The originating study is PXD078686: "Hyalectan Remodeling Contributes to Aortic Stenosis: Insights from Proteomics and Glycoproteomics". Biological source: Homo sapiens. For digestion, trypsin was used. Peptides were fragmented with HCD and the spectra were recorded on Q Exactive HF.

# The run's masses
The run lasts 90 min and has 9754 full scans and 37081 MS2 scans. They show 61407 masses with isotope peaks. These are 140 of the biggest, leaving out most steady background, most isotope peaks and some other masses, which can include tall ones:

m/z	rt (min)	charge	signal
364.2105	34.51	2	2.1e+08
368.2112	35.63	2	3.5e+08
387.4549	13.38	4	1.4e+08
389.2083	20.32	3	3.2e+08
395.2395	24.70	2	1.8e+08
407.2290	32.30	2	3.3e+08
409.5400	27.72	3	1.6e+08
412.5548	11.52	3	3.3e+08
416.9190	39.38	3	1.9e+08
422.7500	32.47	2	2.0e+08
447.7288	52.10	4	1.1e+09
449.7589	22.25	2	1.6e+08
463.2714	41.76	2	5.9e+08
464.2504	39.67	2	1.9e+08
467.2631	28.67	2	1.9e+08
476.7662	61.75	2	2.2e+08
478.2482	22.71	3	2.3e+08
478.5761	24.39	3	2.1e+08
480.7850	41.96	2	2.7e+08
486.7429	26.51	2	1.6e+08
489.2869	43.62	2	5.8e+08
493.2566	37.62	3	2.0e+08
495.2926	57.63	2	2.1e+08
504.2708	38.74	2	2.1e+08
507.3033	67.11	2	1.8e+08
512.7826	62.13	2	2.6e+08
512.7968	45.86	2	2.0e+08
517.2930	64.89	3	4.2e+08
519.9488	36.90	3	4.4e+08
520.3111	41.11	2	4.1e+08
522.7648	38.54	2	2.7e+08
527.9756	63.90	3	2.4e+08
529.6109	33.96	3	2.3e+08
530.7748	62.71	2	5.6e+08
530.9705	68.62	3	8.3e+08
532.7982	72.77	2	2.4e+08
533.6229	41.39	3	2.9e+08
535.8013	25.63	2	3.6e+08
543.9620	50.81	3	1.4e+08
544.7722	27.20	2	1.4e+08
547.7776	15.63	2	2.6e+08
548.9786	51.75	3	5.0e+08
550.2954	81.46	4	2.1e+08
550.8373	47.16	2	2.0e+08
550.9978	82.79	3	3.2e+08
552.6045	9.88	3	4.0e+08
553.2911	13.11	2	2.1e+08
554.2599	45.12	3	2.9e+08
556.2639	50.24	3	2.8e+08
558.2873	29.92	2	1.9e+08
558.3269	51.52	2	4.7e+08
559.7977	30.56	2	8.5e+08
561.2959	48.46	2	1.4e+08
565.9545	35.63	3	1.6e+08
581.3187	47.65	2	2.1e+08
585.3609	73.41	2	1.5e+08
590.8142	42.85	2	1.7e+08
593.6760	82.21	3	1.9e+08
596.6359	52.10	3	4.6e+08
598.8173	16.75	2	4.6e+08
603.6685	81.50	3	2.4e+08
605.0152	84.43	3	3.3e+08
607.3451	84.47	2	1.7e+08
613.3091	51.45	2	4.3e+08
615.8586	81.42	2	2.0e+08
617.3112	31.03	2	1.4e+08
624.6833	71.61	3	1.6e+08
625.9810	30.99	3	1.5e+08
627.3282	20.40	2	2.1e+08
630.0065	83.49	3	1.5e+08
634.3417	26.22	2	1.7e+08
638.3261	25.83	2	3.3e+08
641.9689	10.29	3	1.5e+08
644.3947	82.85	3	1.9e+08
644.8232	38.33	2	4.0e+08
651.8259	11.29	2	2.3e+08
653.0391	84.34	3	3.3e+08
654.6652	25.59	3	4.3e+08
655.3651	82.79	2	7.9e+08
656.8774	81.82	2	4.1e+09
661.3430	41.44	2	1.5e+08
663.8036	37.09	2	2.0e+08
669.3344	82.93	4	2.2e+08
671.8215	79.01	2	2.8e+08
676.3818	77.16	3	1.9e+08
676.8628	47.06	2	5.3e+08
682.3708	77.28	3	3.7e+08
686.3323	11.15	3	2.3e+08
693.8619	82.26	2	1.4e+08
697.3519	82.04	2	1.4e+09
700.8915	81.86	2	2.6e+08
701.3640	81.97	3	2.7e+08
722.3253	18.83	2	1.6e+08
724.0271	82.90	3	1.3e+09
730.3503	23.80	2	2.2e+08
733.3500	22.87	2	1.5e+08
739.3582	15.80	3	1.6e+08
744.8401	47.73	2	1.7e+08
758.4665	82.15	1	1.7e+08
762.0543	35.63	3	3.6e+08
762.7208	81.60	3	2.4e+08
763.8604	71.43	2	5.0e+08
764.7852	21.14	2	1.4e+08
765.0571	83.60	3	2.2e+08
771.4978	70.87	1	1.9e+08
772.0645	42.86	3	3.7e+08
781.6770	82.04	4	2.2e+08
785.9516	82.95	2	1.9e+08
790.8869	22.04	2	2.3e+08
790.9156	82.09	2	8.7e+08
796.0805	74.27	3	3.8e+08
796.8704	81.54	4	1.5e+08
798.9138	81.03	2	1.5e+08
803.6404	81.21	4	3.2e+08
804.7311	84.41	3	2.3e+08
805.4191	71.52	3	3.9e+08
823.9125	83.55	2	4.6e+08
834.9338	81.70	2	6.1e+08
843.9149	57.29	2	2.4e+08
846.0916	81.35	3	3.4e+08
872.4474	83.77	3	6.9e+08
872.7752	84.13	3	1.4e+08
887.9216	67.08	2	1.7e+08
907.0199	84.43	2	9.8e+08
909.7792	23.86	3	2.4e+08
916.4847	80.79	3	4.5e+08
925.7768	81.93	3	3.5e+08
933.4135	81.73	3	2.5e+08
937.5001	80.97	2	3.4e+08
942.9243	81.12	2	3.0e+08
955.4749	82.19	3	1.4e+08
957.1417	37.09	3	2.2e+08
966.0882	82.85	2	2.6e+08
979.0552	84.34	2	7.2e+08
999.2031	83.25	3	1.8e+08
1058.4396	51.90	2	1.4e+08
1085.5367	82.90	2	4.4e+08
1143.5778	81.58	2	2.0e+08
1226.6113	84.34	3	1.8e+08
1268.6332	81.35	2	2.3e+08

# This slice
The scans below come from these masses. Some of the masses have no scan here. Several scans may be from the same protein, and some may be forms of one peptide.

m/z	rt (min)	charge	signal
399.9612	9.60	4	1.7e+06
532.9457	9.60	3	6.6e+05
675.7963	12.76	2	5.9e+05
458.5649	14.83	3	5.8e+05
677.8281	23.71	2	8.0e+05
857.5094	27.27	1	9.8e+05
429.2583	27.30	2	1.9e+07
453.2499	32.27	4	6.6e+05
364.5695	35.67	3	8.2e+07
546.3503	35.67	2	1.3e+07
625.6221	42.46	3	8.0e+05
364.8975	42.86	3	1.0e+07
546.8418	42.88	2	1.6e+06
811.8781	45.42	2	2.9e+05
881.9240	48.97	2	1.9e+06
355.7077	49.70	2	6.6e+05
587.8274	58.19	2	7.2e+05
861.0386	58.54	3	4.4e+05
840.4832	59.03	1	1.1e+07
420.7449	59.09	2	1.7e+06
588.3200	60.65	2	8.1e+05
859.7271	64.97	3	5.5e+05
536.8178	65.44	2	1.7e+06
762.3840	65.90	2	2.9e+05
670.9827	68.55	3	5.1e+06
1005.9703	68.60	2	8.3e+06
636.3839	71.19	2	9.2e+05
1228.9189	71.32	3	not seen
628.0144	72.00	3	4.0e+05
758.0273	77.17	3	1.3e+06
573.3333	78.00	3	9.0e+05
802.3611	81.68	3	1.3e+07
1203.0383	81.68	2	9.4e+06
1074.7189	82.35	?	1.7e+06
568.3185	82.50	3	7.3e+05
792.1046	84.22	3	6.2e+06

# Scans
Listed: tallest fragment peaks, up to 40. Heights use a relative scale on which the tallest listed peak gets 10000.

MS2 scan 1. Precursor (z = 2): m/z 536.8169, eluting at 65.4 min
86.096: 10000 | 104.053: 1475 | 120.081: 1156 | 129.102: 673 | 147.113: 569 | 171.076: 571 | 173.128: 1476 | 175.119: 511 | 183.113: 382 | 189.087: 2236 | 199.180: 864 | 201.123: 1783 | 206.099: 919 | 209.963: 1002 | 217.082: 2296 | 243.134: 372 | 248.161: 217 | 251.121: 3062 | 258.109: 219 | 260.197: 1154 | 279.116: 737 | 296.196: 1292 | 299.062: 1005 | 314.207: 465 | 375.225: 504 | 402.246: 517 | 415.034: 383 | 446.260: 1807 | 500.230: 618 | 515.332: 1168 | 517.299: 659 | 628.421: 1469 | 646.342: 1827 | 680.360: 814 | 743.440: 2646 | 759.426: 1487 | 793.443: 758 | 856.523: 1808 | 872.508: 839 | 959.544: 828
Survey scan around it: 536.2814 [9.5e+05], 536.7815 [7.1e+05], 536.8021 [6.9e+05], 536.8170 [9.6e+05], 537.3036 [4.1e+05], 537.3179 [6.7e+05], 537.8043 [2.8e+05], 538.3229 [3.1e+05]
Fragment ions: imm. L/I 86.096; y6 646.342; y4 446.260; b2 201.123; y7 759.426; a2 173.128; b3-H2O 296.196; y2 260.197; y8 872.508; y9 959.544; y1-H2O 129.102; y5 517.299; y1 147.113; y3 375.225; b3 314.207; b2-H2O 183.113; internal LE 243.134; internal AAD 258.109
Peptide: LSLLEAADLK
Posterior probability: 99%
From: Periostin (POSTN, Q15063)

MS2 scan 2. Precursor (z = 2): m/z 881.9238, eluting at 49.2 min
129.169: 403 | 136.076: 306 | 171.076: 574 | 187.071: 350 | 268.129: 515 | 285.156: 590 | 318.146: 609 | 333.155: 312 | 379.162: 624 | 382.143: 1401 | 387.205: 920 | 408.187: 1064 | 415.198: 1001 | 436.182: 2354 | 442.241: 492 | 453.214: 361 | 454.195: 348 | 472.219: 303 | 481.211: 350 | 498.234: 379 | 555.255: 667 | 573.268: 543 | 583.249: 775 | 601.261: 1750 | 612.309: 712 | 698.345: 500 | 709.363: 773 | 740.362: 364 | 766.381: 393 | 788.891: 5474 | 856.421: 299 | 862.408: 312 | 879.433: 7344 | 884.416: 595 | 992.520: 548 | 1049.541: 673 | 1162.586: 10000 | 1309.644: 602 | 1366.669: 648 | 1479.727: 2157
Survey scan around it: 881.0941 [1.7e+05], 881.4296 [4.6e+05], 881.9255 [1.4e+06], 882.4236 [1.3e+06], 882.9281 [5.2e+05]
Fragment ions: y12 1162.586; y9 879.433; y16^2 788.891; b5-H2O 436.182; y15 1479.727; b6 601.261; internal PP(ox)GF 415.198; b6-H2O 583.249; y7 709.363; y6 612.309; y11 1049.541; y14 1366.669; b4-H2O 379.162; internal P(ox)GF 318.146; y13 1309.644; b9 884.416; internal P(ox)G 171.076; y10 992.520; a6 573.268; internal GPP(ox) 268.129; y4 442.241; y8 766.381; y15^2 740.362; b2 187.071; b5 454.195; y9-NH3 862.408; a9 856.421
Peptide: EGPP(ox)GFP(ox)GLP(ox)GPP(ox)GPP(ox)GR
Posterior probability: 70%
From: Collagen alpha-1(XVIII) chain (COL18A1, P39060), if the peptide is right

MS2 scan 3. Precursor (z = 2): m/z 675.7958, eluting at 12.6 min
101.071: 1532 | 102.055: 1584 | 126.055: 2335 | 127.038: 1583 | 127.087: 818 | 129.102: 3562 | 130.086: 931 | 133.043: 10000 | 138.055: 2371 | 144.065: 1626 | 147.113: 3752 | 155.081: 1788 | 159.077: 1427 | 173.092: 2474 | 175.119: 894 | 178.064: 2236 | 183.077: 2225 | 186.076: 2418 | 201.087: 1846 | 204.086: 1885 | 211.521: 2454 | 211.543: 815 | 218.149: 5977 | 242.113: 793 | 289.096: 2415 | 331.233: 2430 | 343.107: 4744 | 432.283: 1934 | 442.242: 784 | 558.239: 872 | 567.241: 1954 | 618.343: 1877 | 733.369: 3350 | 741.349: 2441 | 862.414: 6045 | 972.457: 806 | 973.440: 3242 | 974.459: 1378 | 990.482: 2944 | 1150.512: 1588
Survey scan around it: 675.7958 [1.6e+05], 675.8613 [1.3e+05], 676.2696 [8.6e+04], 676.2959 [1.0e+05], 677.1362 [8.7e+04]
Fragment ions: imm. C(cam) 133.043; y8 862.414; y2 218.149; b3-H2O 343.107; y1 147.113; y1-H2O 129.102; y7 733.369; y9-NH3 973.440; y9 990.482; a2 173.092; y3 331.233; internal C(cam)Q 289.096; b2-H2O 183.077; y10-NH3^2 567.241; y4 432.283; y6 618.343; b2 201.087; y10 1150.512; a1 102.055; imm. Q 101.071; y1-NH3 130.086; y9-H2O 972.457
Peptide: EAC(cam)QEDDATIAK
Posterior probability: 99%
From: Hyaluronan and proteoglycan link protein 3 (HAPLN3, Q96S86)

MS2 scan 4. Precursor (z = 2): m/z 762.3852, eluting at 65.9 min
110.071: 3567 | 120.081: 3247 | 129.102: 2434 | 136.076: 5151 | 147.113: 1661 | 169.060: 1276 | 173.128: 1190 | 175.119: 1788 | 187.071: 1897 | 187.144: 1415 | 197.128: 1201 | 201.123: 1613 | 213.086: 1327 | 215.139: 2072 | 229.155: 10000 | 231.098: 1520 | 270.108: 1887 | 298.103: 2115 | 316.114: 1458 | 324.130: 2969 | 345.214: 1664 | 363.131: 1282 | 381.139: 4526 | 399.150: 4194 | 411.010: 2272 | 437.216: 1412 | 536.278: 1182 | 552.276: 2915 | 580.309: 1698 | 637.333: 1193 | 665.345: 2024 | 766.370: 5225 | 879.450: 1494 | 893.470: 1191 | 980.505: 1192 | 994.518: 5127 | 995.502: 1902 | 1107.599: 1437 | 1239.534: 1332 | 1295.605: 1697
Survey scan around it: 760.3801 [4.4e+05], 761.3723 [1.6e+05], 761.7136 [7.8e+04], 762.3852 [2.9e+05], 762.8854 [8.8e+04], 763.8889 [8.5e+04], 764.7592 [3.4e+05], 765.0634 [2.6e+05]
Fragment ions: y2 229.155; y9 994.518; b4-H2O 399.150; imm. H 110.071; internal HGE 324.130; y5 552.276; b3-H2O 298.103; b2 187.071; b12 1295.605; b3 316.114; y10 1107.599; internal IHGE 437.216; b2-H2O 169.060; y8 893.470
Peptide: EGETITEVIHGEPI
Posterior probability: 99%
From: Periostin (POSTN, Q15063)

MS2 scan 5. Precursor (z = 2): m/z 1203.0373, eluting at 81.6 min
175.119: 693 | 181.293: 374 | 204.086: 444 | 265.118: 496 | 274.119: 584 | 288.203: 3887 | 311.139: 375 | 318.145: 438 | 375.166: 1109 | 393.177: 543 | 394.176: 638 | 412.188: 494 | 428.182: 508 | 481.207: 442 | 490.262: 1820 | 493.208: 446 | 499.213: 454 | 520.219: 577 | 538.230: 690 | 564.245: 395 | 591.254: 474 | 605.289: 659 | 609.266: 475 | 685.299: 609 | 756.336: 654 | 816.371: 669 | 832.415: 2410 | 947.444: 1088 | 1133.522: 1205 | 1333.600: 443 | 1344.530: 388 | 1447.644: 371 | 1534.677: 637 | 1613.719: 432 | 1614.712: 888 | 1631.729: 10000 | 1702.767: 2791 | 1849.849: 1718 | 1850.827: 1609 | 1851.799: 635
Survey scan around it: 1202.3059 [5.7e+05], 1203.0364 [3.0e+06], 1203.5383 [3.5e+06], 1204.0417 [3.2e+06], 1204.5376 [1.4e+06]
Fragment ions: y14 1631.729; y2 288.203; y15 1702.767; y7 832.415; y4 490.262; y16 1849.849; y9 1133.522; b4-H2O 375.166; y8 947.444; y14-NH3 1614.712; y1 175.119; b5-H2O 538.230; y14^2 816.371; y5 605.289; b7-H2O 756.336; internal FTY-H2O 394.176; y13 1534.677; b6-H2O 685.299; b3-H2O 274.119; b4 393.177; internal TY 265.118; internal FTY 412.188; internal PSNEA 499.213; y11 1333.600; y14-H2O 1613.719; internal YF 311.139; y12 1447.644
Peptide: GSFTYFAPSNEAWDNLDSDIR
Posterior probability: 99%
From: Periostin (POSTN, Q15063)

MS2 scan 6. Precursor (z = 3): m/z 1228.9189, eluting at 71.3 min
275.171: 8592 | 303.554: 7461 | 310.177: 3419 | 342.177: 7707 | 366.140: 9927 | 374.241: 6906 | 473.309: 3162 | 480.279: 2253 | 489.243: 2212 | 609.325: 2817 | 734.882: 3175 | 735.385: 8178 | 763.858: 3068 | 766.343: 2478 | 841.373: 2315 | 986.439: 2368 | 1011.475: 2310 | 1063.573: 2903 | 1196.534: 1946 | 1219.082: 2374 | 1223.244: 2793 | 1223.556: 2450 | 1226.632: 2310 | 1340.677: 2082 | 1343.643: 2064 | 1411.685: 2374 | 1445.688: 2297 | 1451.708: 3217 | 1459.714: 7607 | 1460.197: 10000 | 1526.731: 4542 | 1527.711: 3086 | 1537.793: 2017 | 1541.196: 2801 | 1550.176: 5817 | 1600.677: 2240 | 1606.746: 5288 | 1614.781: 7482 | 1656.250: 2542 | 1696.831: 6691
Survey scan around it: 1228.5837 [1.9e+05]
Fragment ions: y27^2 1460.197; y3 275.171; b3 342.177; y14-H2O 1459.714; y4 374.241; b27^2 1550.176; b28^2 1606.746; y27-NH3^2 1451.708; y5 473.309; y11 1063.573; b27-H2O^2 1541.196; precursor-NH3^3 1223.244; b29^2 1656.250; b6 766.343; y26^2 1411.685; y12 1226.632; b4 489.243; y13 1340.677
Peptide: NVQFNYPHTSVTDVTQNN(deam)FHNYFGGSEIVVAGK
Posterior probability: 40%
Next best: NVQFNYPHTSVTDVTQN(deam)NFHNYFGGSEIVVAGK (35%); NVQFNYPHTSVTDVTQ(deam)NNFHNYFGGSEIVVAGK (10%)
The site of the modification is ambiguous.
From: Inter-alpha-trypsin inhibitor heavy chain H2 (ITIH2, P19823)

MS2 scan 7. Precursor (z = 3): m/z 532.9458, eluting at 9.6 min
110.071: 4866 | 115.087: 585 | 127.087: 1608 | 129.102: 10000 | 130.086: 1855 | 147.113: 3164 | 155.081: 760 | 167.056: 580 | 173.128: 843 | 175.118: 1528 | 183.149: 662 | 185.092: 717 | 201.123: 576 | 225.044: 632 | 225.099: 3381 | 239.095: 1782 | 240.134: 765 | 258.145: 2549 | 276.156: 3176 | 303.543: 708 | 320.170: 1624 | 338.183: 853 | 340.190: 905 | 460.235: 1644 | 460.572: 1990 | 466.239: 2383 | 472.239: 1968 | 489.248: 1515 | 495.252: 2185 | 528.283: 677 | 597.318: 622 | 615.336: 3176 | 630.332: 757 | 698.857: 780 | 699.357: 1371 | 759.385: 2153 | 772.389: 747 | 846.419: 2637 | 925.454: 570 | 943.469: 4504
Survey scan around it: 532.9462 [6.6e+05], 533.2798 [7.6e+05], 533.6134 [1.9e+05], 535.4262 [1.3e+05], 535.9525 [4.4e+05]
Fragment ions: y1-H2O 129.102; imm. H 110.071; y9 943.469; internal SH 225.099; y2 276.156; y5 615.336; y1 147.113; y8 846.419; y2-H2O 258.145; y13^3 466.239; y14^3 495.252; y7 759.385; y9^2 472.239; y1-NH3 130.086; b3-H2O 320.170; internal PLE 340.190; b3 338.183; a2 173.128; y13^2 698.857; y12^2 630.332; internal PS 185.092; y5-H2O 597.318; b2 201.123; y9-H2O 925.454
Peptide: LSHSTKPSGSPLEEK
Posterior probability: 99%
From: Matrilin-2 (MATN2, O00339)

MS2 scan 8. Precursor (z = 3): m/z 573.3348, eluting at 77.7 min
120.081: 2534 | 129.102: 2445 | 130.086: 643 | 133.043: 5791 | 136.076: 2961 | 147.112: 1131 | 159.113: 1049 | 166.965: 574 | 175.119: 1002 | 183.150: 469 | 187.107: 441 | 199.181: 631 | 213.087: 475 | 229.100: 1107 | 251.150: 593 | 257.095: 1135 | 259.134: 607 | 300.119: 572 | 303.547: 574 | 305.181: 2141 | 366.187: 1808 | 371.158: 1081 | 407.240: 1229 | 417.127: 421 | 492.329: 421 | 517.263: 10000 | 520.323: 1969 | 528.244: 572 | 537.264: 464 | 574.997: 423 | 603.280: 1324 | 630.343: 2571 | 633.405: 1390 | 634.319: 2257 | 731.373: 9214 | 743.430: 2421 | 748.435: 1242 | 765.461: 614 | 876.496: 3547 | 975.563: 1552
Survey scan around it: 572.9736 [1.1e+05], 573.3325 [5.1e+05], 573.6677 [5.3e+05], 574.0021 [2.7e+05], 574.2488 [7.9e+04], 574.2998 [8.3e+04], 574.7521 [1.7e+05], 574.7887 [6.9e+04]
Fragment ions: y5 517.263; b8 876.496; y6 630.343; a2 129.102; y7 743.430; y3 305.181; b5 520.323; b9 975.563; b6 633.405; b7 748.435; b4 407.240; y1 147.112; internal PDSA 371.158; y1-NH3 130.086; y5^2 259.134; internal IH 251.150; internal PDS 300.119; internal PD 213.087; a5 492.329
Peptide: GVIHLIDQVLIPDSAK
Posterior probability: 99%
From: Periostin (POSTN, Q15063)

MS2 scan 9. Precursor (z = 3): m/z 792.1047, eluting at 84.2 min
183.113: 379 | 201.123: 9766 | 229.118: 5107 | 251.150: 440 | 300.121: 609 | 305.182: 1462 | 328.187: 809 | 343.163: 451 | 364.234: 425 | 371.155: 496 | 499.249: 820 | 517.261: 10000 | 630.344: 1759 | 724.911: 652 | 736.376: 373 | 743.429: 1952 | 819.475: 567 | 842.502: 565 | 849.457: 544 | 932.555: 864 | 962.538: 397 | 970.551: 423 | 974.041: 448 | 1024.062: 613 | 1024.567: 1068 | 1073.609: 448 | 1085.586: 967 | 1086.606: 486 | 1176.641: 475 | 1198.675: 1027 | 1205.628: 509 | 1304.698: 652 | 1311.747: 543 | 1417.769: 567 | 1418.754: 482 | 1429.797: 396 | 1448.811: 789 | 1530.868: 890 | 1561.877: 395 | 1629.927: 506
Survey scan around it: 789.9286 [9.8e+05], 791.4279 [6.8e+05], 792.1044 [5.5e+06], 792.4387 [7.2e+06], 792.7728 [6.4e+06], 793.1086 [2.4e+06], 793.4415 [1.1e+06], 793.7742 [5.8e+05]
Relative to scan 8, the neutral mass is about 656.31 Da heavier. Recurring here: scan 8's y3, y5, y6 and y7. Shifted by that mass: that scan's b5 to 1176.641 (b11 here).
Fragment ions: y5 517.261; a2 201.123; b2 229.118; y7 743.429; y6 630.344; y3 305.182; y19^2 iso1 1024.567; y11 1198.675; y10 1085.586; y5-H2O 499.249; b3 328.187; y13 1448.811; y13^2 724.911; y19^2 1024.062; internal PDS 300.121; y8 842.502; y12 1311.747; internal PDSA 371.155; b11 1176.641; internal DQV 343.163; y20^2 1073.609; internal IH 251.150; internal IHL 364.234; y9 970.551; y14 1561.877
Peptide: DIVTNNGVIHLIDQVLIPDSAK
Posterior probability: 99%
From: Periostin (POSTN, Q15063)

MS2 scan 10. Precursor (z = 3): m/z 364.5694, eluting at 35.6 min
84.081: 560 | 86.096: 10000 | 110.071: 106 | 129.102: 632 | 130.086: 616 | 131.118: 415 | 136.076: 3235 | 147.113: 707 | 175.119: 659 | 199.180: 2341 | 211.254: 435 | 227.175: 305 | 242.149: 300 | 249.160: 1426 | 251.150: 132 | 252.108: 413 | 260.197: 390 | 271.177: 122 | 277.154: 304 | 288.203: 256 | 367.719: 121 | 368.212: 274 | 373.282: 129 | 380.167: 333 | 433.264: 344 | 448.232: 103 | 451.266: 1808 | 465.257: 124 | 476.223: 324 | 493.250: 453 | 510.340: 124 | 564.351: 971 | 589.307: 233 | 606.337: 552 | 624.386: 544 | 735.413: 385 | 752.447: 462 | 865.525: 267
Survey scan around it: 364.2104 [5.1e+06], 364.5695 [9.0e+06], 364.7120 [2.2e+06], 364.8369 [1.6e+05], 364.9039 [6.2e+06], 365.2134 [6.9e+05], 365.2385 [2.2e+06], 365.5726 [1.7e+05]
Fragment ions: imm. L/I 86.096; a2 199.180; b5-H2O 564.351; y1 147.113; y1-H2O 129.102; y1-NH3 130.086; imm. K-NH3 84.081; y5 624.386; y6 752.447; internal LQNH 493.250; internal NH 252.108; y2 260.197; y6-NH3 735.413; y7^2 433.264; internal QNH 380.167; b2 227.175; internal LQ 242.149; y6-NH3^2 368.212; y7 865.525; internal HI 251.150; y3 373.282; y4 510.340; imm. H 110.071
Peptide: LILQNHILK
Posterior probability: 99%
From: Periostin (POSTN, Q15063)

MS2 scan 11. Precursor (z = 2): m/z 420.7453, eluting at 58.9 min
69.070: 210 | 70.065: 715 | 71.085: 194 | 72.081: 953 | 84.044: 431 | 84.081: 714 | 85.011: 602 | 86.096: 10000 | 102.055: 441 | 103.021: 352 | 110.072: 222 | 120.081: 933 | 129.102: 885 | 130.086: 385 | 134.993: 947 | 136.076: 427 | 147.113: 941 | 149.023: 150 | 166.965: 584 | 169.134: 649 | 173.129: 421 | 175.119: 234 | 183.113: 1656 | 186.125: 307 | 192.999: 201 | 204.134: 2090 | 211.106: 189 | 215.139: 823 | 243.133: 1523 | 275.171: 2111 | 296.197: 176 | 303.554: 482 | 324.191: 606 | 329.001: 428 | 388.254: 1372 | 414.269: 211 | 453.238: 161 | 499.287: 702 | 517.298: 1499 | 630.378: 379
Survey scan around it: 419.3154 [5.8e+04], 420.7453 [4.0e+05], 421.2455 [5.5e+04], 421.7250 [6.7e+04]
Fragment ions: imm. L/I 86.096; y3 275.171; y2 204.134; a2 183.113; internal IE 243.133; y5 517.298; y4 388.254; imm. V 72.081; y1 147.113; y1-H2O 129.102; internal IE-CO 215.139; imm. K-NH3 84.081; y5-H2O 499.287; b3 324.191; imm. E 102.055; a1 84.044; y1-NH3 130.086; y6 630.378; y2-H2O 186.125; b2 211.106; a3 296.197; b4 453.238
Peptide: (pyro)-QVIELAGK
Posterior probability: 99%
From: Periostin (POSTN, Q15063)

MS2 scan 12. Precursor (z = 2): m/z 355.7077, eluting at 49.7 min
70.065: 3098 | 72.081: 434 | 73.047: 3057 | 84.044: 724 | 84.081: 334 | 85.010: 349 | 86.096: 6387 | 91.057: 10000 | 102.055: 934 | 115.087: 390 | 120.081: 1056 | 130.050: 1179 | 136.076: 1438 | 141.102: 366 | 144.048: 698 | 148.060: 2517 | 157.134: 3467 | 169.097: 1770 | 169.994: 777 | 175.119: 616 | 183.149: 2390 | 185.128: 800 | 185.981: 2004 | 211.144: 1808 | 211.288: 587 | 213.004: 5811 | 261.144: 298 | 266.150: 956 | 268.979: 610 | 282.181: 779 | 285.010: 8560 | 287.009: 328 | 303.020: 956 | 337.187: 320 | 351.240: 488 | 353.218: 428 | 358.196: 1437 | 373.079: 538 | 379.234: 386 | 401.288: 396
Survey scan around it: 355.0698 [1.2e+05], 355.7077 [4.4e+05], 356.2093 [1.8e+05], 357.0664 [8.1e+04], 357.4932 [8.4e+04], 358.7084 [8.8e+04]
Fragment ions: imm. L/I 86.096; a2 157.134; imm. P 70.065; y1 148.060; y3 358.196; y1-H2O 130.050; internal PAP 266.150; imm. E 102.055; b2 185.128; b3 282.181; imm. E-H2O 84.044; b4 353.218; internal LPAP 379.234; y2 261.144
Peptide: ALPAPIE
Posterior probability: 55%
From: Immunoglobulin gamma-1 heavy chain (P0DOX5) (or a close relative), if the peptide is right

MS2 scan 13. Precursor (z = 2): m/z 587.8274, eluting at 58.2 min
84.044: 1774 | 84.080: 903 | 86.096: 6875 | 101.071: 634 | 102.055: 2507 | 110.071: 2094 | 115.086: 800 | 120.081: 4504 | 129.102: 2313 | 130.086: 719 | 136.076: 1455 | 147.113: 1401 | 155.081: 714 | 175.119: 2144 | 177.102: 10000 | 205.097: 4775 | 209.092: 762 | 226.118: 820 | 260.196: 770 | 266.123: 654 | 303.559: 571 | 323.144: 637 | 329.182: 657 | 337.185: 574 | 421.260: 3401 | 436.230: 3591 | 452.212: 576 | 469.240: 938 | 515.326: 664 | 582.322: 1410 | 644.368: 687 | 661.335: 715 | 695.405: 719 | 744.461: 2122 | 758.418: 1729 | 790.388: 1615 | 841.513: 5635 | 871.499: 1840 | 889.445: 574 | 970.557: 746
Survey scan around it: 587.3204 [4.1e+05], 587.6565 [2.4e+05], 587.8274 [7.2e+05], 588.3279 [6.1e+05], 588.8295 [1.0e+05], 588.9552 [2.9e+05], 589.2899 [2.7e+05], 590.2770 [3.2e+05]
Fragment ions: a2 177.102; imm. L/I 86.096; y8 841.513; b2 205.097; imm. F 120.081; y8^2 421.260; imm. E 102.055; y1-H2O 129.102; y7 744.461; imm. E-H2O 84.044; internal PGVTNI 582.322; y1 147.113; internal PGVTN 469.240; imm. K-NH3 84.080; y2 260.196; y9 970.557; y1-NH3 130.086; internal PG 155.081; internal TNI 329.182
Peptide: GFEPGVTNILK
Posterior probability: 99%
From: Periostin (POSTN, Q15063)

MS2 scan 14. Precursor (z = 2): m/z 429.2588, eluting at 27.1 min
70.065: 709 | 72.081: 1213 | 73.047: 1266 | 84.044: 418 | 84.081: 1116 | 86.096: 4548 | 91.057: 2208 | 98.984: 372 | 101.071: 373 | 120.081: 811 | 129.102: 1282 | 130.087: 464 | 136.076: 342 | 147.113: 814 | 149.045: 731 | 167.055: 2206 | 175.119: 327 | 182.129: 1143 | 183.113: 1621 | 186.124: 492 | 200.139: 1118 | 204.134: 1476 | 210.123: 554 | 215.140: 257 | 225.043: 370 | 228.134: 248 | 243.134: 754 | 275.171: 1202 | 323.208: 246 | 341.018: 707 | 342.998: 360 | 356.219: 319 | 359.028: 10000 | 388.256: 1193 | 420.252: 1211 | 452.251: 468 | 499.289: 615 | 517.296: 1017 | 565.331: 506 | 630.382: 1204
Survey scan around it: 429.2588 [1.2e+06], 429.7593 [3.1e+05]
Relative to scan 11, the neutral mass is about 17.03 Da heavier. Shared peaks include scan 11's y1, y2, y3, y4, y5 and y6. Shifted by that mass: that scan's b2 to 228.134.
Fragment ions: imm. L/I 86.096; y2 204.134; y1-H2O 129.102; imm. V 72.081; precursor-H2O^2 420.252; y6 630.382; y3 275.171; y4 388.256; a2 200.139; imm. K-NH3 84.081; y5 517.296; y1 147.113; internal IE 243.134; y5-H2O 499.289; b2-H2O 210.123; b5-H2O 565.331; y2-H2O 186.124; b4-H2O 452.251; y1-NH3 130.087; imm. E-H2O 84.044; a1 101.071; internal IEL 356.219; internal IE-CO 215.140; b2 228.134; b3-H2O 323.208
Peptide: QVIELAGK
Posterior probability: 99%
From: Periostin (POSTN, Q15063)

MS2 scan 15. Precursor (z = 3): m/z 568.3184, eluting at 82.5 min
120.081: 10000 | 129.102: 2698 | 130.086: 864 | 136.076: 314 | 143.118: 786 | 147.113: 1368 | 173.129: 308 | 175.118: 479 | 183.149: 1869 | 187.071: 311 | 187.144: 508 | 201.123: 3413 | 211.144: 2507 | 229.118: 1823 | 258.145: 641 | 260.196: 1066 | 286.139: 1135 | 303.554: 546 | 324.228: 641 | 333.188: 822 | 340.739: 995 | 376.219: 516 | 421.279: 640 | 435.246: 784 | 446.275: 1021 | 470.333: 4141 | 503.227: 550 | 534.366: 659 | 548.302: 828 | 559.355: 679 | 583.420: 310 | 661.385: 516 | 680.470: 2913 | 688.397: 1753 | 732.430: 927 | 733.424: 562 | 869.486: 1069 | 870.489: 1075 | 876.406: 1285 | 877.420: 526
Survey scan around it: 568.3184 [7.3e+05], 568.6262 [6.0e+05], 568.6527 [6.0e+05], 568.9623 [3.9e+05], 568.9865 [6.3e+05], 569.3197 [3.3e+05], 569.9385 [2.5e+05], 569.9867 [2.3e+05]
Fragment ions: imm. F 120.081; y4 470.333; y6 680.470; y1-H2O 129.102; internal PL 211.144; internal PL-CO 183.149; y1 147.113; b8 876.406; y2 260.196; y6^2 340.739; y1-NH3 130.086; internal PLPLL 534.366; internal LPL 324.228; internal PLPL 421.279; y3^2 187.144; internal EG 187.071; y5 583.420
Peptide: FN(deam)DKLAEGFPLPLLK
Posterior probability: 90%
From: Lipopolysaccharide-binding protein (LBP, P18428)

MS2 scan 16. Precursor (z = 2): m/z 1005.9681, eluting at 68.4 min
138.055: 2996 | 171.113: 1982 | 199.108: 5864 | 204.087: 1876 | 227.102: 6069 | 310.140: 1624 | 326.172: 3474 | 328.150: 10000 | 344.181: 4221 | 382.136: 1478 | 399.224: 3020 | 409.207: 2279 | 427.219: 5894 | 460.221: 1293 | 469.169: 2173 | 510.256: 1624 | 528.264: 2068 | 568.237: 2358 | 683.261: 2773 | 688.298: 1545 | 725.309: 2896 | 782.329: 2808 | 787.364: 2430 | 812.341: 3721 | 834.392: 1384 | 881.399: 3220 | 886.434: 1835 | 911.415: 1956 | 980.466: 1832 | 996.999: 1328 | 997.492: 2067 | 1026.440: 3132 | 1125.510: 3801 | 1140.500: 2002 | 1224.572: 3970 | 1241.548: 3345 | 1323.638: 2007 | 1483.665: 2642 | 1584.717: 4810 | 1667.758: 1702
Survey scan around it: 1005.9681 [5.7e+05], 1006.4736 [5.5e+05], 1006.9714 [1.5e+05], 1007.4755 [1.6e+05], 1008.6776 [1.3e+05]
Fragment ions: b3 328.150; internal PE 227.102; b4 427.219; b2 199.108; y14 1584.717; y3 344.181; y11 1224.572; y10 1125.510; y7 812.341; y3-H2O 326.172; y9 1026.440; a4 399.224; y6 725.309; y13 1483.665; b7 787.364; b4-H2O 409.207; internal SHED 469.169; b5 528.264; y12 1323.638; a2 171.113; y8 911.415; b8 886.434; b15 1667.758; b3-H2O 310.140; b5-H2O 510.256; b6 688.298; internal HED 382.136; b15^2 834.392; internal VTC(cam)V 460.221
Peptide: TPEVTC(cam)VVVDVSHEDPEV
Posterior probability: 99%
From: Immunoglobulin gamma-1 heavy chain (P0DOX5) (or a close relative)

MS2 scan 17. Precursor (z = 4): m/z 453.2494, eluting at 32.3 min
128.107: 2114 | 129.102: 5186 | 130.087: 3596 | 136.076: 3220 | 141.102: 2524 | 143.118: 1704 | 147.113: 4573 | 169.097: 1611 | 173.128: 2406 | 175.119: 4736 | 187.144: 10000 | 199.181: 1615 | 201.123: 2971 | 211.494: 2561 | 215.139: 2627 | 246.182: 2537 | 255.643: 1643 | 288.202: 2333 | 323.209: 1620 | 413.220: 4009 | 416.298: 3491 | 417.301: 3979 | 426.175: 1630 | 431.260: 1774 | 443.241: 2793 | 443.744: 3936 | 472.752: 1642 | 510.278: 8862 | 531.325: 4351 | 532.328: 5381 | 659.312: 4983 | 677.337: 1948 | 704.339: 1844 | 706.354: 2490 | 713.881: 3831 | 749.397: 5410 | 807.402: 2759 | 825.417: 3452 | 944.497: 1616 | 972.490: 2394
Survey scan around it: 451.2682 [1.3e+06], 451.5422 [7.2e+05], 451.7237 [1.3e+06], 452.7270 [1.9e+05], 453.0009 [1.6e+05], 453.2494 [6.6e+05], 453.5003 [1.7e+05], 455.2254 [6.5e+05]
Fragment ions: a2 187.144; y4 510.278; y1 175.119; y13^2 713.881; b2 215.139; y4^2 255.643
Peptide: TLPATSRPSAGFLPTHR at M+1
Posterior probability: 90%
From: Latent-transforming growth factor beta-binding protein 4 (LTBP4, Q8N2S1)

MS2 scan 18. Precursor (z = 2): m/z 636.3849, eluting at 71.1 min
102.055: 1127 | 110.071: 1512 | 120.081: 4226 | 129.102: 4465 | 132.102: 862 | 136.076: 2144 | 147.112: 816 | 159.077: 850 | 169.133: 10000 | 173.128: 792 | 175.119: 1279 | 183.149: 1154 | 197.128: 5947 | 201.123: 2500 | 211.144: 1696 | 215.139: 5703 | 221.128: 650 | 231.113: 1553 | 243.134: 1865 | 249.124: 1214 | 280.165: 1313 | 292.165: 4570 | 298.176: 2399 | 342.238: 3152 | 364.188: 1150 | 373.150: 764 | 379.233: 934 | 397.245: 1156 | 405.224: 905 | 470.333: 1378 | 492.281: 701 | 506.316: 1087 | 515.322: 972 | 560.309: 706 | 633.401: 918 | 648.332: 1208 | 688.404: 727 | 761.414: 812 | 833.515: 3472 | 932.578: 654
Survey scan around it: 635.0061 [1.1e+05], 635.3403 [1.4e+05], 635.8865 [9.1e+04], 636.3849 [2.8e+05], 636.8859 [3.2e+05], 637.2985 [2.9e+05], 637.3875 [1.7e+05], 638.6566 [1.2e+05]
Fragment ions: a2 215.139; y7 833.515; y3 342.238; internal PVT 298.176; imm. Y 136.076; b2 243.134; y4 470.333; internal PVT-H2O 280.165; internal PVTV 397.245; internal TVY 364.188; a1 102.055; y9-H2O^2 506.316; y9^2 515.322; y5 633.401; y1 132.102; internal PVTVYK 688.404; internal PVTVY 560.309; internal TVYK 492.281; y8 932.578
Peptide: EIPVTVYKPII
Posterior probability: 99%
From: a variant or close relative of Periostin (POSTN, Q15063)

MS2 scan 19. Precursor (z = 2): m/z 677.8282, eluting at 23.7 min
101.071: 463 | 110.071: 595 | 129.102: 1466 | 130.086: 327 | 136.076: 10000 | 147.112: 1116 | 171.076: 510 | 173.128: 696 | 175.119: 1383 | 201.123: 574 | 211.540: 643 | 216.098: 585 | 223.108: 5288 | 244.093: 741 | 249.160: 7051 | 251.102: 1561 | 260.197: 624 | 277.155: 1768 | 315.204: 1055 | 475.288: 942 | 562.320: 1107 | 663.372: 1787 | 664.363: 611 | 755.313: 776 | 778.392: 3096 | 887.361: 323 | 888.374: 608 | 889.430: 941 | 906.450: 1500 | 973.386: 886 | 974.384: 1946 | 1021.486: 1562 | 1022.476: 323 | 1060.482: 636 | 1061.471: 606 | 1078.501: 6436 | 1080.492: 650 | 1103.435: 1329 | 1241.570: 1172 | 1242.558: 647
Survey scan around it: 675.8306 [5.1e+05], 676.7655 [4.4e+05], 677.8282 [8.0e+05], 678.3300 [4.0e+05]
Fragment ions: imm. Y 136.076; a2 249.160; y10 1078.501; y7 778.392; y6 663.372; b2 277.155; y9 1021.486; y8 906.450; y1-H2O 129.102; y11 1241.570; y1 147.112; y5 562.320; y4 475.288; y8-NH3 889.430; internal N(deam)Q 244.093; y10-H2O 1060.482; y2 260.197; y10-NH3 1061.471; internal SQ 216.098; imm. Q 101.071; y1-NH3 130.086
Peptide: IYGN(deam)QDTSSQLK
Posterior probability: 98%
From: Inter-alpha-trypsin inhibitor heavy chain H2 (ITIH2, P19823)

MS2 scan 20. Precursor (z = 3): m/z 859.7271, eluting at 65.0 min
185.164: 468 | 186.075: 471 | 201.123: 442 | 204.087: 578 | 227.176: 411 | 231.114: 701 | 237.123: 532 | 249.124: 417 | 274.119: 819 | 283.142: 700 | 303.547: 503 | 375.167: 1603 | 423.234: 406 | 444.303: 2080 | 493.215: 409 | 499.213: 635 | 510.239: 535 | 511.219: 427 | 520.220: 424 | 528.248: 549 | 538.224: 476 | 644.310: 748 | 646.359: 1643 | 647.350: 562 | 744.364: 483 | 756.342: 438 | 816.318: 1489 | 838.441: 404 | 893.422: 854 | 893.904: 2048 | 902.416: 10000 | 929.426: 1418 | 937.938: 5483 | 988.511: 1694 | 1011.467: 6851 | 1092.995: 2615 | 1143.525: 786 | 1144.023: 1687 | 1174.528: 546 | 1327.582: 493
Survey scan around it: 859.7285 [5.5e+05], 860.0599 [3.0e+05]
Fragment ions: y15^2 902.416; y17^2 1011.467; y16^2 937.938; y18^2 1092.995; y3 444.303; y15-NH3^2 893.904; y8 988.511; y19^2 iso1 1144.023; y5 646.359; b4-H2O 375.167; y16-NH3^2 929.426; y15-H2O^2 893.422; b3-H2O 274.119; y19^2 1143.525; internal FT-H2O 231.114; y6-NH3 744.364; b5-H2O 538.224; b7-H2O 756.342; internal FT 249.124
Peptide: GSFTYFAP(ox)SNEAWDNLDSDIRR
Posterior probability: 25%
Next best: GSFTYFAPSNEAW(ox)DNLDSDIRR (10%)
The site of the modification is ambiguous.
From: Periostin (POSTN, Q15063), if the peptide is right

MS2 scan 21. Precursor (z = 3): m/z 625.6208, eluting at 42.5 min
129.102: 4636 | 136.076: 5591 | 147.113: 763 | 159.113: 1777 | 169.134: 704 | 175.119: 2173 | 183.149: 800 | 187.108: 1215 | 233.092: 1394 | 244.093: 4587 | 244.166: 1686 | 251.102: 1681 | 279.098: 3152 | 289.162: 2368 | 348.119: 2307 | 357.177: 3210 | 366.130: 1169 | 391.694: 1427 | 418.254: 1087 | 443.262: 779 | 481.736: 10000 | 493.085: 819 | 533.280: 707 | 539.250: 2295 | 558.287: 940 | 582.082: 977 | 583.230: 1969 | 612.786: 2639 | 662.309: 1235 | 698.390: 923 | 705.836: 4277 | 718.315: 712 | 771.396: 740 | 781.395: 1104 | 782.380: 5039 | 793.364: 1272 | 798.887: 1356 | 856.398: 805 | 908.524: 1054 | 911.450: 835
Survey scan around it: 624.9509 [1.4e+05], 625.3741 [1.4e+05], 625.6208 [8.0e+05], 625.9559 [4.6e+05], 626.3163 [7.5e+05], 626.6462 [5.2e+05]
Fragment ions: y9^2 481.736; imm. Y 136.076; internal N(deam)GA 244.093; y13^2 705.836; b2 279.098; y11^2 612.786; b3-H2O 348.119; y10^2 539.250; y1 175.119; internal SV-CO 159.113; a2 251.102; y15^2 798.887; internal SV 187.108; b3 366.130; y3 418.254; y16^2 856.398; y6-NH3 718.315; y4 533.280
Peptide: YDSVSVFN(deam)GAVSDDSRR
Posterior probability: 99%
From: Procollagen C-endopeptidase enhancer 1 (PCOLCE, Q15113)

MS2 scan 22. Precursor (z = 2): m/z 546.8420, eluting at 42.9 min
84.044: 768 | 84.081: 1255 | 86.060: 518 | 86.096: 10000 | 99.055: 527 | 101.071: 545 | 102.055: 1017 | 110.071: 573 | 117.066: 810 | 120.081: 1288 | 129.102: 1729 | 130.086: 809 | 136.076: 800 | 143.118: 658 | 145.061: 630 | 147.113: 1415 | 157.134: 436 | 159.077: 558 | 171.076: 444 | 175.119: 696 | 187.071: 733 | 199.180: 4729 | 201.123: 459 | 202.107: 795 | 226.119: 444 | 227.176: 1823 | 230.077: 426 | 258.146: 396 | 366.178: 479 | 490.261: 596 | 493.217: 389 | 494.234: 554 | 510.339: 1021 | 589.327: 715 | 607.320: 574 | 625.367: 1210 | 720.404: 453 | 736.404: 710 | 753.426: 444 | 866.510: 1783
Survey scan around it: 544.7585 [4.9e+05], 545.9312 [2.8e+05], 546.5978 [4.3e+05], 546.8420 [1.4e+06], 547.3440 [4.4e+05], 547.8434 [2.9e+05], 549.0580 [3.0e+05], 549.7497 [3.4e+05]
Relative to scan 10, the neutral mass is about 0.98 Da heavier. The peaks in common include scan 10's b2, y1 and y4. Moved by the same mass: scan 10's y5 to 625.367, y6 to 753.426, y7 to 866.510.
Fragment ions: imm. L/I 86.096; a2 199.180; b2 227.176; y7 866.510; y1-H2O 129.102; y1 147.113; imm. K-NH3 84.081; y5 625.367; y4 510.339; y1-NH3 130.086; imm. Q-NH3 84.044; y6-NH3 736.404; imm. H 110.071; internal LQN(deam)H 494.234; imm. Q 101.071; internal N(deam)HI 366.178; b6 720.404; y6 753.426
Peptide: LILQN(deam)HILK
Posterior probability: 99%
From: Periostin (POSTN, Q15063)

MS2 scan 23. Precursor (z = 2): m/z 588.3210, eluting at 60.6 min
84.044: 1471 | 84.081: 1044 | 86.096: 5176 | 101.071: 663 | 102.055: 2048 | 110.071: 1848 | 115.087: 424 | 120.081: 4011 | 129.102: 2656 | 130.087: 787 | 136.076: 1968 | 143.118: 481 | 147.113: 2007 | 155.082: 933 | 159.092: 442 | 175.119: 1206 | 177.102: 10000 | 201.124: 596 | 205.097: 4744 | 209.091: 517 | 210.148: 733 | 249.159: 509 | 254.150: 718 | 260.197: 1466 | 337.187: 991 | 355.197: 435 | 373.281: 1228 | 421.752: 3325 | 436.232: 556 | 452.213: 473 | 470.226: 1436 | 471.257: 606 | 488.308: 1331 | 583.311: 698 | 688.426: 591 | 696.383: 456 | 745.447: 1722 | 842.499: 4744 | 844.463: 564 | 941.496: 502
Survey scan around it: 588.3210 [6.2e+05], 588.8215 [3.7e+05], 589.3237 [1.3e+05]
Relative to scan 13, this peptide measures about 0.99 Da heavier. The peaks in common include that scan's b2, y1 and y2. Moved by the same mass, divided by the ion's charge: that scan's y7 to 745.447, y8 to 842.499, y8^2 to 421.752.
Fragment ions: a2 177.102; imm. L/I 86.096; b2 205.097; y8 842.499; imm. F 120.081; y8^2 421.752; y1-H2O 129.102; imm. E 102.055; y1 147.113; y7 745.447; imm. E-H2O 84.044; y2 260.197; internal PGVTN(deam) 470.226; y4 488.308; y3 373.281; imm. K-NH3 84.081; internal PG 155.082; y1-NH3 130.087; internal PGV 254.150; internal PGVTN(deam)I 583.311; internal VT 201.124; y6 688.426; internal PGVT 355.197
Peptide: GFEPGVTN(deam)ILK
Posterior probability: 99%
From: Periostin (POSTN, Q15063)

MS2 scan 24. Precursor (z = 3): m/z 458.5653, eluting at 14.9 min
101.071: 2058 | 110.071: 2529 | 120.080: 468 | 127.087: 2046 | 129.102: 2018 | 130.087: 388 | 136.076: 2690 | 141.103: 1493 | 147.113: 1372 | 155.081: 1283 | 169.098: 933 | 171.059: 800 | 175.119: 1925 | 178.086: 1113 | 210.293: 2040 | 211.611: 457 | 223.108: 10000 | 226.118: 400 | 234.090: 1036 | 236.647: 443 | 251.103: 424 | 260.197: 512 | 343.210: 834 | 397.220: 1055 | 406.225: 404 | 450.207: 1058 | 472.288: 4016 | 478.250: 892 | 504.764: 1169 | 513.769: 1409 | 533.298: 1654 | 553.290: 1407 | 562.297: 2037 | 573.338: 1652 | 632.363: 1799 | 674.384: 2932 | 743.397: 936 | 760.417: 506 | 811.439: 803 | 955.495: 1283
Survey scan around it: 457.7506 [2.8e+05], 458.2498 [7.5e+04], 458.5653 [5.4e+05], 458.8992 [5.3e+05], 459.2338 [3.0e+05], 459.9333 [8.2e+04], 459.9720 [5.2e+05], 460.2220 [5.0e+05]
Fragment ions: a2 223.108; y4 472.288; y6 674.384; imm. Y 136.076; imm. H 110.071; y11^2 562.297; y1 175.119; y5 573.338; internal PA-CO 141.103; y10^2 513.769; y11-H2O^2 553.290; y9 955.495; y10-H2O^2 504.764; internal PASGH 450.207; y7-H2O^2 397.220; internal PA 169.098; y9^2 478.250; y7 811.439; y4^2 236.647; b2 251.103; y7^2 406.225
Peptide: SYPASGHTTPLSR
Posterior probability: 99%
From: Nidogen-2 (NID2, Q14112)

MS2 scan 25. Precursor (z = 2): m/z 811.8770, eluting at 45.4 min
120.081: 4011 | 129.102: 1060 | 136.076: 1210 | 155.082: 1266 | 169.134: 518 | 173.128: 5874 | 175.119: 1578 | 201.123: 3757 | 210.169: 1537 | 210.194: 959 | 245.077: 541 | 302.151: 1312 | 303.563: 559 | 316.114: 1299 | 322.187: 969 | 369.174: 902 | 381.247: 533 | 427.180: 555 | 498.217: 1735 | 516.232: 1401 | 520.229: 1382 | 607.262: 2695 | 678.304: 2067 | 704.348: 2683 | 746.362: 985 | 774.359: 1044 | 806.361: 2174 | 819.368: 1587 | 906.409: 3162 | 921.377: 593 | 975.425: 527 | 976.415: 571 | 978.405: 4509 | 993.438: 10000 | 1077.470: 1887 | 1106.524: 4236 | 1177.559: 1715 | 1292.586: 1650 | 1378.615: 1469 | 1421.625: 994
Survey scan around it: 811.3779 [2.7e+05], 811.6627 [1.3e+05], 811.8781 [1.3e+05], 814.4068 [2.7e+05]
Fragment ions: no assignments
Peptide: unassigned

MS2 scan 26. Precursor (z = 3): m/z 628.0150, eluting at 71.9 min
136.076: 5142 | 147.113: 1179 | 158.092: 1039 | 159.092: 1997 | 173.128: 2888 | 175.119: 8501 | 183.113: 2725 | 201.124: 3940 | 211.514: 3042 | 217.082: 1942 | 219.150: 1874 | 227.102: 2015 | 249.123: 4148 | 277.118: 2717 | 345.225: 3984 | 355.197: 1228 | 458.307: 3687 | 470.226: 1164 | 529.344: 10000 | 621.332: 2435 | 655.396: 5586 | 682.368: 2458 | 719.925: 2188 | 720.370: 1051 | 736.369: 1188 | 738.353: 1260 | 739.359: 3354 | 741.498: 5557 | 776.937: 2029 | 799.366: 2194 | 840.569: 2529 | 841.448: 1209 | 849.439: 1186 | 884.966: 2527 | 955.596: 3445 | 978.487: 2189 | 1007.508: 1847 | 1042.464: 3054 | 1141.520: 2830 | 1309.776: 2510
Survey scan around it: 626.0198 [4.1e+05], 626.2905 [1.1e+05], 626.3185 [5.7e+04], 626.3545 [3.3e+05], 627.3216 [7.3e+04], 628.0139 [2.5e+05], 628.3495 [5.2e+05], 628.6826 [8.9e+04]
Fragment ions: y5 529.344; y1 175.119; y12^2 655.396; y7 741.498; y3 345.225; b2 201.124; y4 458.307; y9 955.596; b10 1042.464; a2 173.128; b11 1141.520; b2-H2O 183.113; y8 840.569; y17^2 884.966; y12 1309.776; y15^2 776.937; internal PE 227.102; internal SE 217.082; internal PEK 355.197; y16^2 841.448; internal PEKD 470.226; y1-NH3 158.092
Peptide: LSEN(deam)GAPEKDVLVAIGLR
Posterior probability: 85%
From: Hyaluronan and proteoglycan link protein 3 (HAPLN3, Q96S86)

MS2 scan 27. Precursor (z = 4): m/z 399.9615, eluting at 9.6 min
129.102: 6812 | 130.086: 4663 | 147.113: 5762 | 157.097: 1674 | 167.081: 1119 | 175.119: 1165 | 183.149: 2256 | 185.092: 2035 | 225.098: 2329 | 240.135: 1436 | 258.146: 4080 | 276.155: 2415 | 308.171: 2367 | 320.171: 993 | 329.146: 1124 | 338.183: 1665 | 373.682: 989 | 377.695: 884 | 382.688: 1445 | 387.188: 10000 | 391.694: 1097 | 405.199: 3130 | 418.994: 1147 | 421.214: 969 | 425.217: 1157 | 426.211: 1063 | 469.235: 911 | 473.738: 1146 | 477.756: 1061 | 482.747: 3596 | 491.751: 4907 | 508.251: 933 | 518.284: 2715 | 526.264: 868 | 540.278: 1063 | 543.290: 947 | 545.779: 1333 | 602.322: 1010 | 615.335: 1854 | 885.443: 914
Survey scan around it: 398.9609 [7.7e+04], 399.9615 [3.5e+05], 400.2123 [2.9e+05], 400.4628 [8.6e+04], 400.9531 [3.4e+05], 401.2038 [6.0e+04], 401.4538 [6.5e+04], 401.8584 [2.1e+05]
The same neutral mass as scan 7, in a different charge state and at about the same time. Recurring here: that scan's b3, y1, y2 and y5.
Fragment ions: y3-H2O 387.188; y1-H2O 129.102; y1 147.113; b10^2 491.751; y1-NH3 130.086; y2-H2O 258.146; b10-H2O^2 482.747; y3 405.199; y4 518.284; y2 276.155; y5^2 308.171; internal SH 225.098; internal PS 185.092; y5 615.335; internal PS-CO 157.097; b3 338.183; b4 425.217; internal PSGS 329.146; internal PS-H2O 167.081; b11^2 540.278; b3-H2O 320.171; b5-H2O 508.251; b5 526.264
Peptide: LSHSTKPSGSPLEEK
Posterior probability: 99%
From: Matrilin-2 (MATN2, O00339)

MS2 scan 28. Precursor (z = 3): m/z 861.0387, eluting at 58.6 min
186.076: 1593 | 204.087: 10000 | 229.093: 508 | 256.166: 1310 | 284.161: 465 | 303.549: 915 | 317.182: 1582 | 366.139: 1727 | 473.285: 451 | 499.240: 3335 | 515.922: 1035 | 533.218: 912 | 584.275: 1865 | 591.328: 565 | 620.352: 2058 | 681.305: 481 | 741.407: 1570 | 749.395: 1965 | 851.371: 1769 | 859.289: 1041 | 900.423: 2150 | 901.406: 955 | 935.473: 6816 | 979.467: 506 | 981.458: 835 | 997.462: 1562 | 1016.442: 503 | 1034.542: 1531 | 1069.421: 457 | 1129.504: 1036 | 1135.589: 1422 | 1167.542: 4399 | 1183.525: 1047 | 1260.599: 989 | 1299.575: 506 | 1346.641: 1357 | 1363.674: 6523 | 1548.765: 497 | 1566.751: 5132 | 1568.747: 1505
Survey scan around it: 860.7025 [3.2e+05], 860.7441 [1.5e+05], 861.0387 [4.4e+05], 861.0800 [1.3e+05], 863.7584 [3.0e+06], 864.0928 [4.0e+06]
Fragment ions: HexNAc oxonium 204.087; y7 935.473; Y0 1363.674; Y1 1566.751; y5 620.352; y6 749.395; HexHexNAc oxonium 366.139; HexNAc-H2O oxonium 186.076; y8 1034.542; y9 1135.589; b2 229.093; y4 473.285
Peptide: N(HexNAc2Hex5)NTVWEFANIR at M+1
Posterior probability: 90%
From: Olfactomedin-like protein 1 (OLFML1, Q6UWY5)

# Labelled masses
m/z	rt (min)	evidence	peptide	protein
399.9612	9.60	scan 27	LSHSTKPSGSPLEEK	MATN2
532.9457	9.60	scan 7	LSHSTKPSGSPLEEK	MATN2
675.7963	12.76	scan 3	EAC(cam)QEDDATIAK	HAPLN3
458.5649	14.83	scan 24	SYPASGHTTPLSR	NID2
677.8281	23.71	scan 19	IYGN(deam)QDTSSQLK	ITIH2
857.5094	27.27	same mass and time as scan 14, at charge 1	QVIELAGK	POSTN
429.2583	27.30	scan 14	QVIELAGK	POSTN
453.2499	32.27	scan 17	TLPATSRPSAGFLPTHR at M+1	LTBP4
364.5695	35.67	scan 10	LILQNHILK	POSTN
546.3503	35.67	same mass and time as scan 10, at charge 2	LILQNHILK	POSTN
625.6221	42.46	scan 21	YDSVSVFN(deam)GAVSDDSRR	PCOLCE
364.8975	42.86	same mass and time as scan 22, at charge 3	LILQN(deam)HILK	POSTN
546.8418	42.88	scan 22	LILQN(deam)HILK	POSTN
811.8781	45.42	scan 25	no label	-
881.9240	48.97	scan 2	EGPP(ox)GFP(ox)GLP(ox)GPP(ox)GPP(ox)GR (uncertain)	COL18A1, if the peptide is right
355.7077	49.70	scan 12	ALPAPIE (uncertain)	Immunoglobulin gamma-1 heavy chain (P0DOX5) (or a close relative), if the peptide is right
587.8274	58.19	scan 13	GFEPGVTNILK	POSTN
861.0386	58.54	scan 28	N(HexNAc2Hex5)NTVWEFANIR at M+1	OLFML1
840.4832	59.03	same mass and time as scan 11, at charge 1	(pyro)-QVIELAGK	POSTN
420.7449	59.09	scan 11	(pyro)-QVIELAGK	POSTN
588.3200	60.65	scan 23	GFEPGVTN(deam)ILK	POSTN
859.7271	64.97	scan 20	GSFTYFAP(ox)SNEAWDNLDSDIRR (only a guess)	POSTN, if the peptide is right
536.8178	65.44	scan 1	LSLLEAADLK	POSTN
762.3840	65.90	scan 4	EGETITEVIHGEPI	POSTN
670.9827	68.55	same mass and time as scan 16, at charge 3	TPEVTC(cam)VVVDVSHEDPEV	Immunoglobulin gamma-1 heavy chain (P0DOX5) (or a close relative)
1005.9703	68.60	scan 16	TPEVTC(cam)VVVDVSHEDPEV	Immunoglobulin gamma-1 heavy chain (P0DOX5) (or a close relative)
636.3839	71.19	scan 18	EIPVTVYKPII	a variant or close relative of POSTN
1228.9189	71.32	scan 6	NVQFNYPHTSVTDVTQNN(deam)FHNYFGGSEIVVAGK (site uncertain)	ITIH2
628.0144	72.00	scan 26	LSEN(deam)GAPEKDVLVAIGLR	HAPLN3
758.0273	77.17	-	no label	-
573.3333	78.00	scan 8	GVIHLIDQVLIPDSAK	POSTN
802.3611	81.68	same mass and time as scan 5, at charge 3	GSFTYFAPSNEAWDNLDSDIR	POSTN
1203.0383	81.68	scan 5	GSFTYFAPSNEAWDNLDSDIR	POSTN
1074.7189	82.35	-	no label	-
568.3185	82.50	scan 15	FN(deam)DKLAEGFPLPLLK	LBP
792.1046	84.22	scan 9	DIVTNNGVIHLIDQVLIPDSAK	POSTN

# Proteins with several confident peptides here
- Scans 1, 4, 5, 8, 9, 10, 11, 13, 14, 18, 22 and 23: 9 peptides of Periostin (POSTN, Q15063) or of its close relatives. Scan 20 may belong here too.
- Scans 3 and 26: 2 peptides of Hyaluronan and proteoglycan link protein 3 (HAPLN3, Q96S86). These scans cover residues 91-108 and 284-295 of its 360 residues.
- Scans 6 and 19: 2 peptides of Inter-alpha-trypsin inhibitor heavy chain H2 (ITIH2, P19823). These scans cover residues 476-487 and 500-532 of its 946 residues.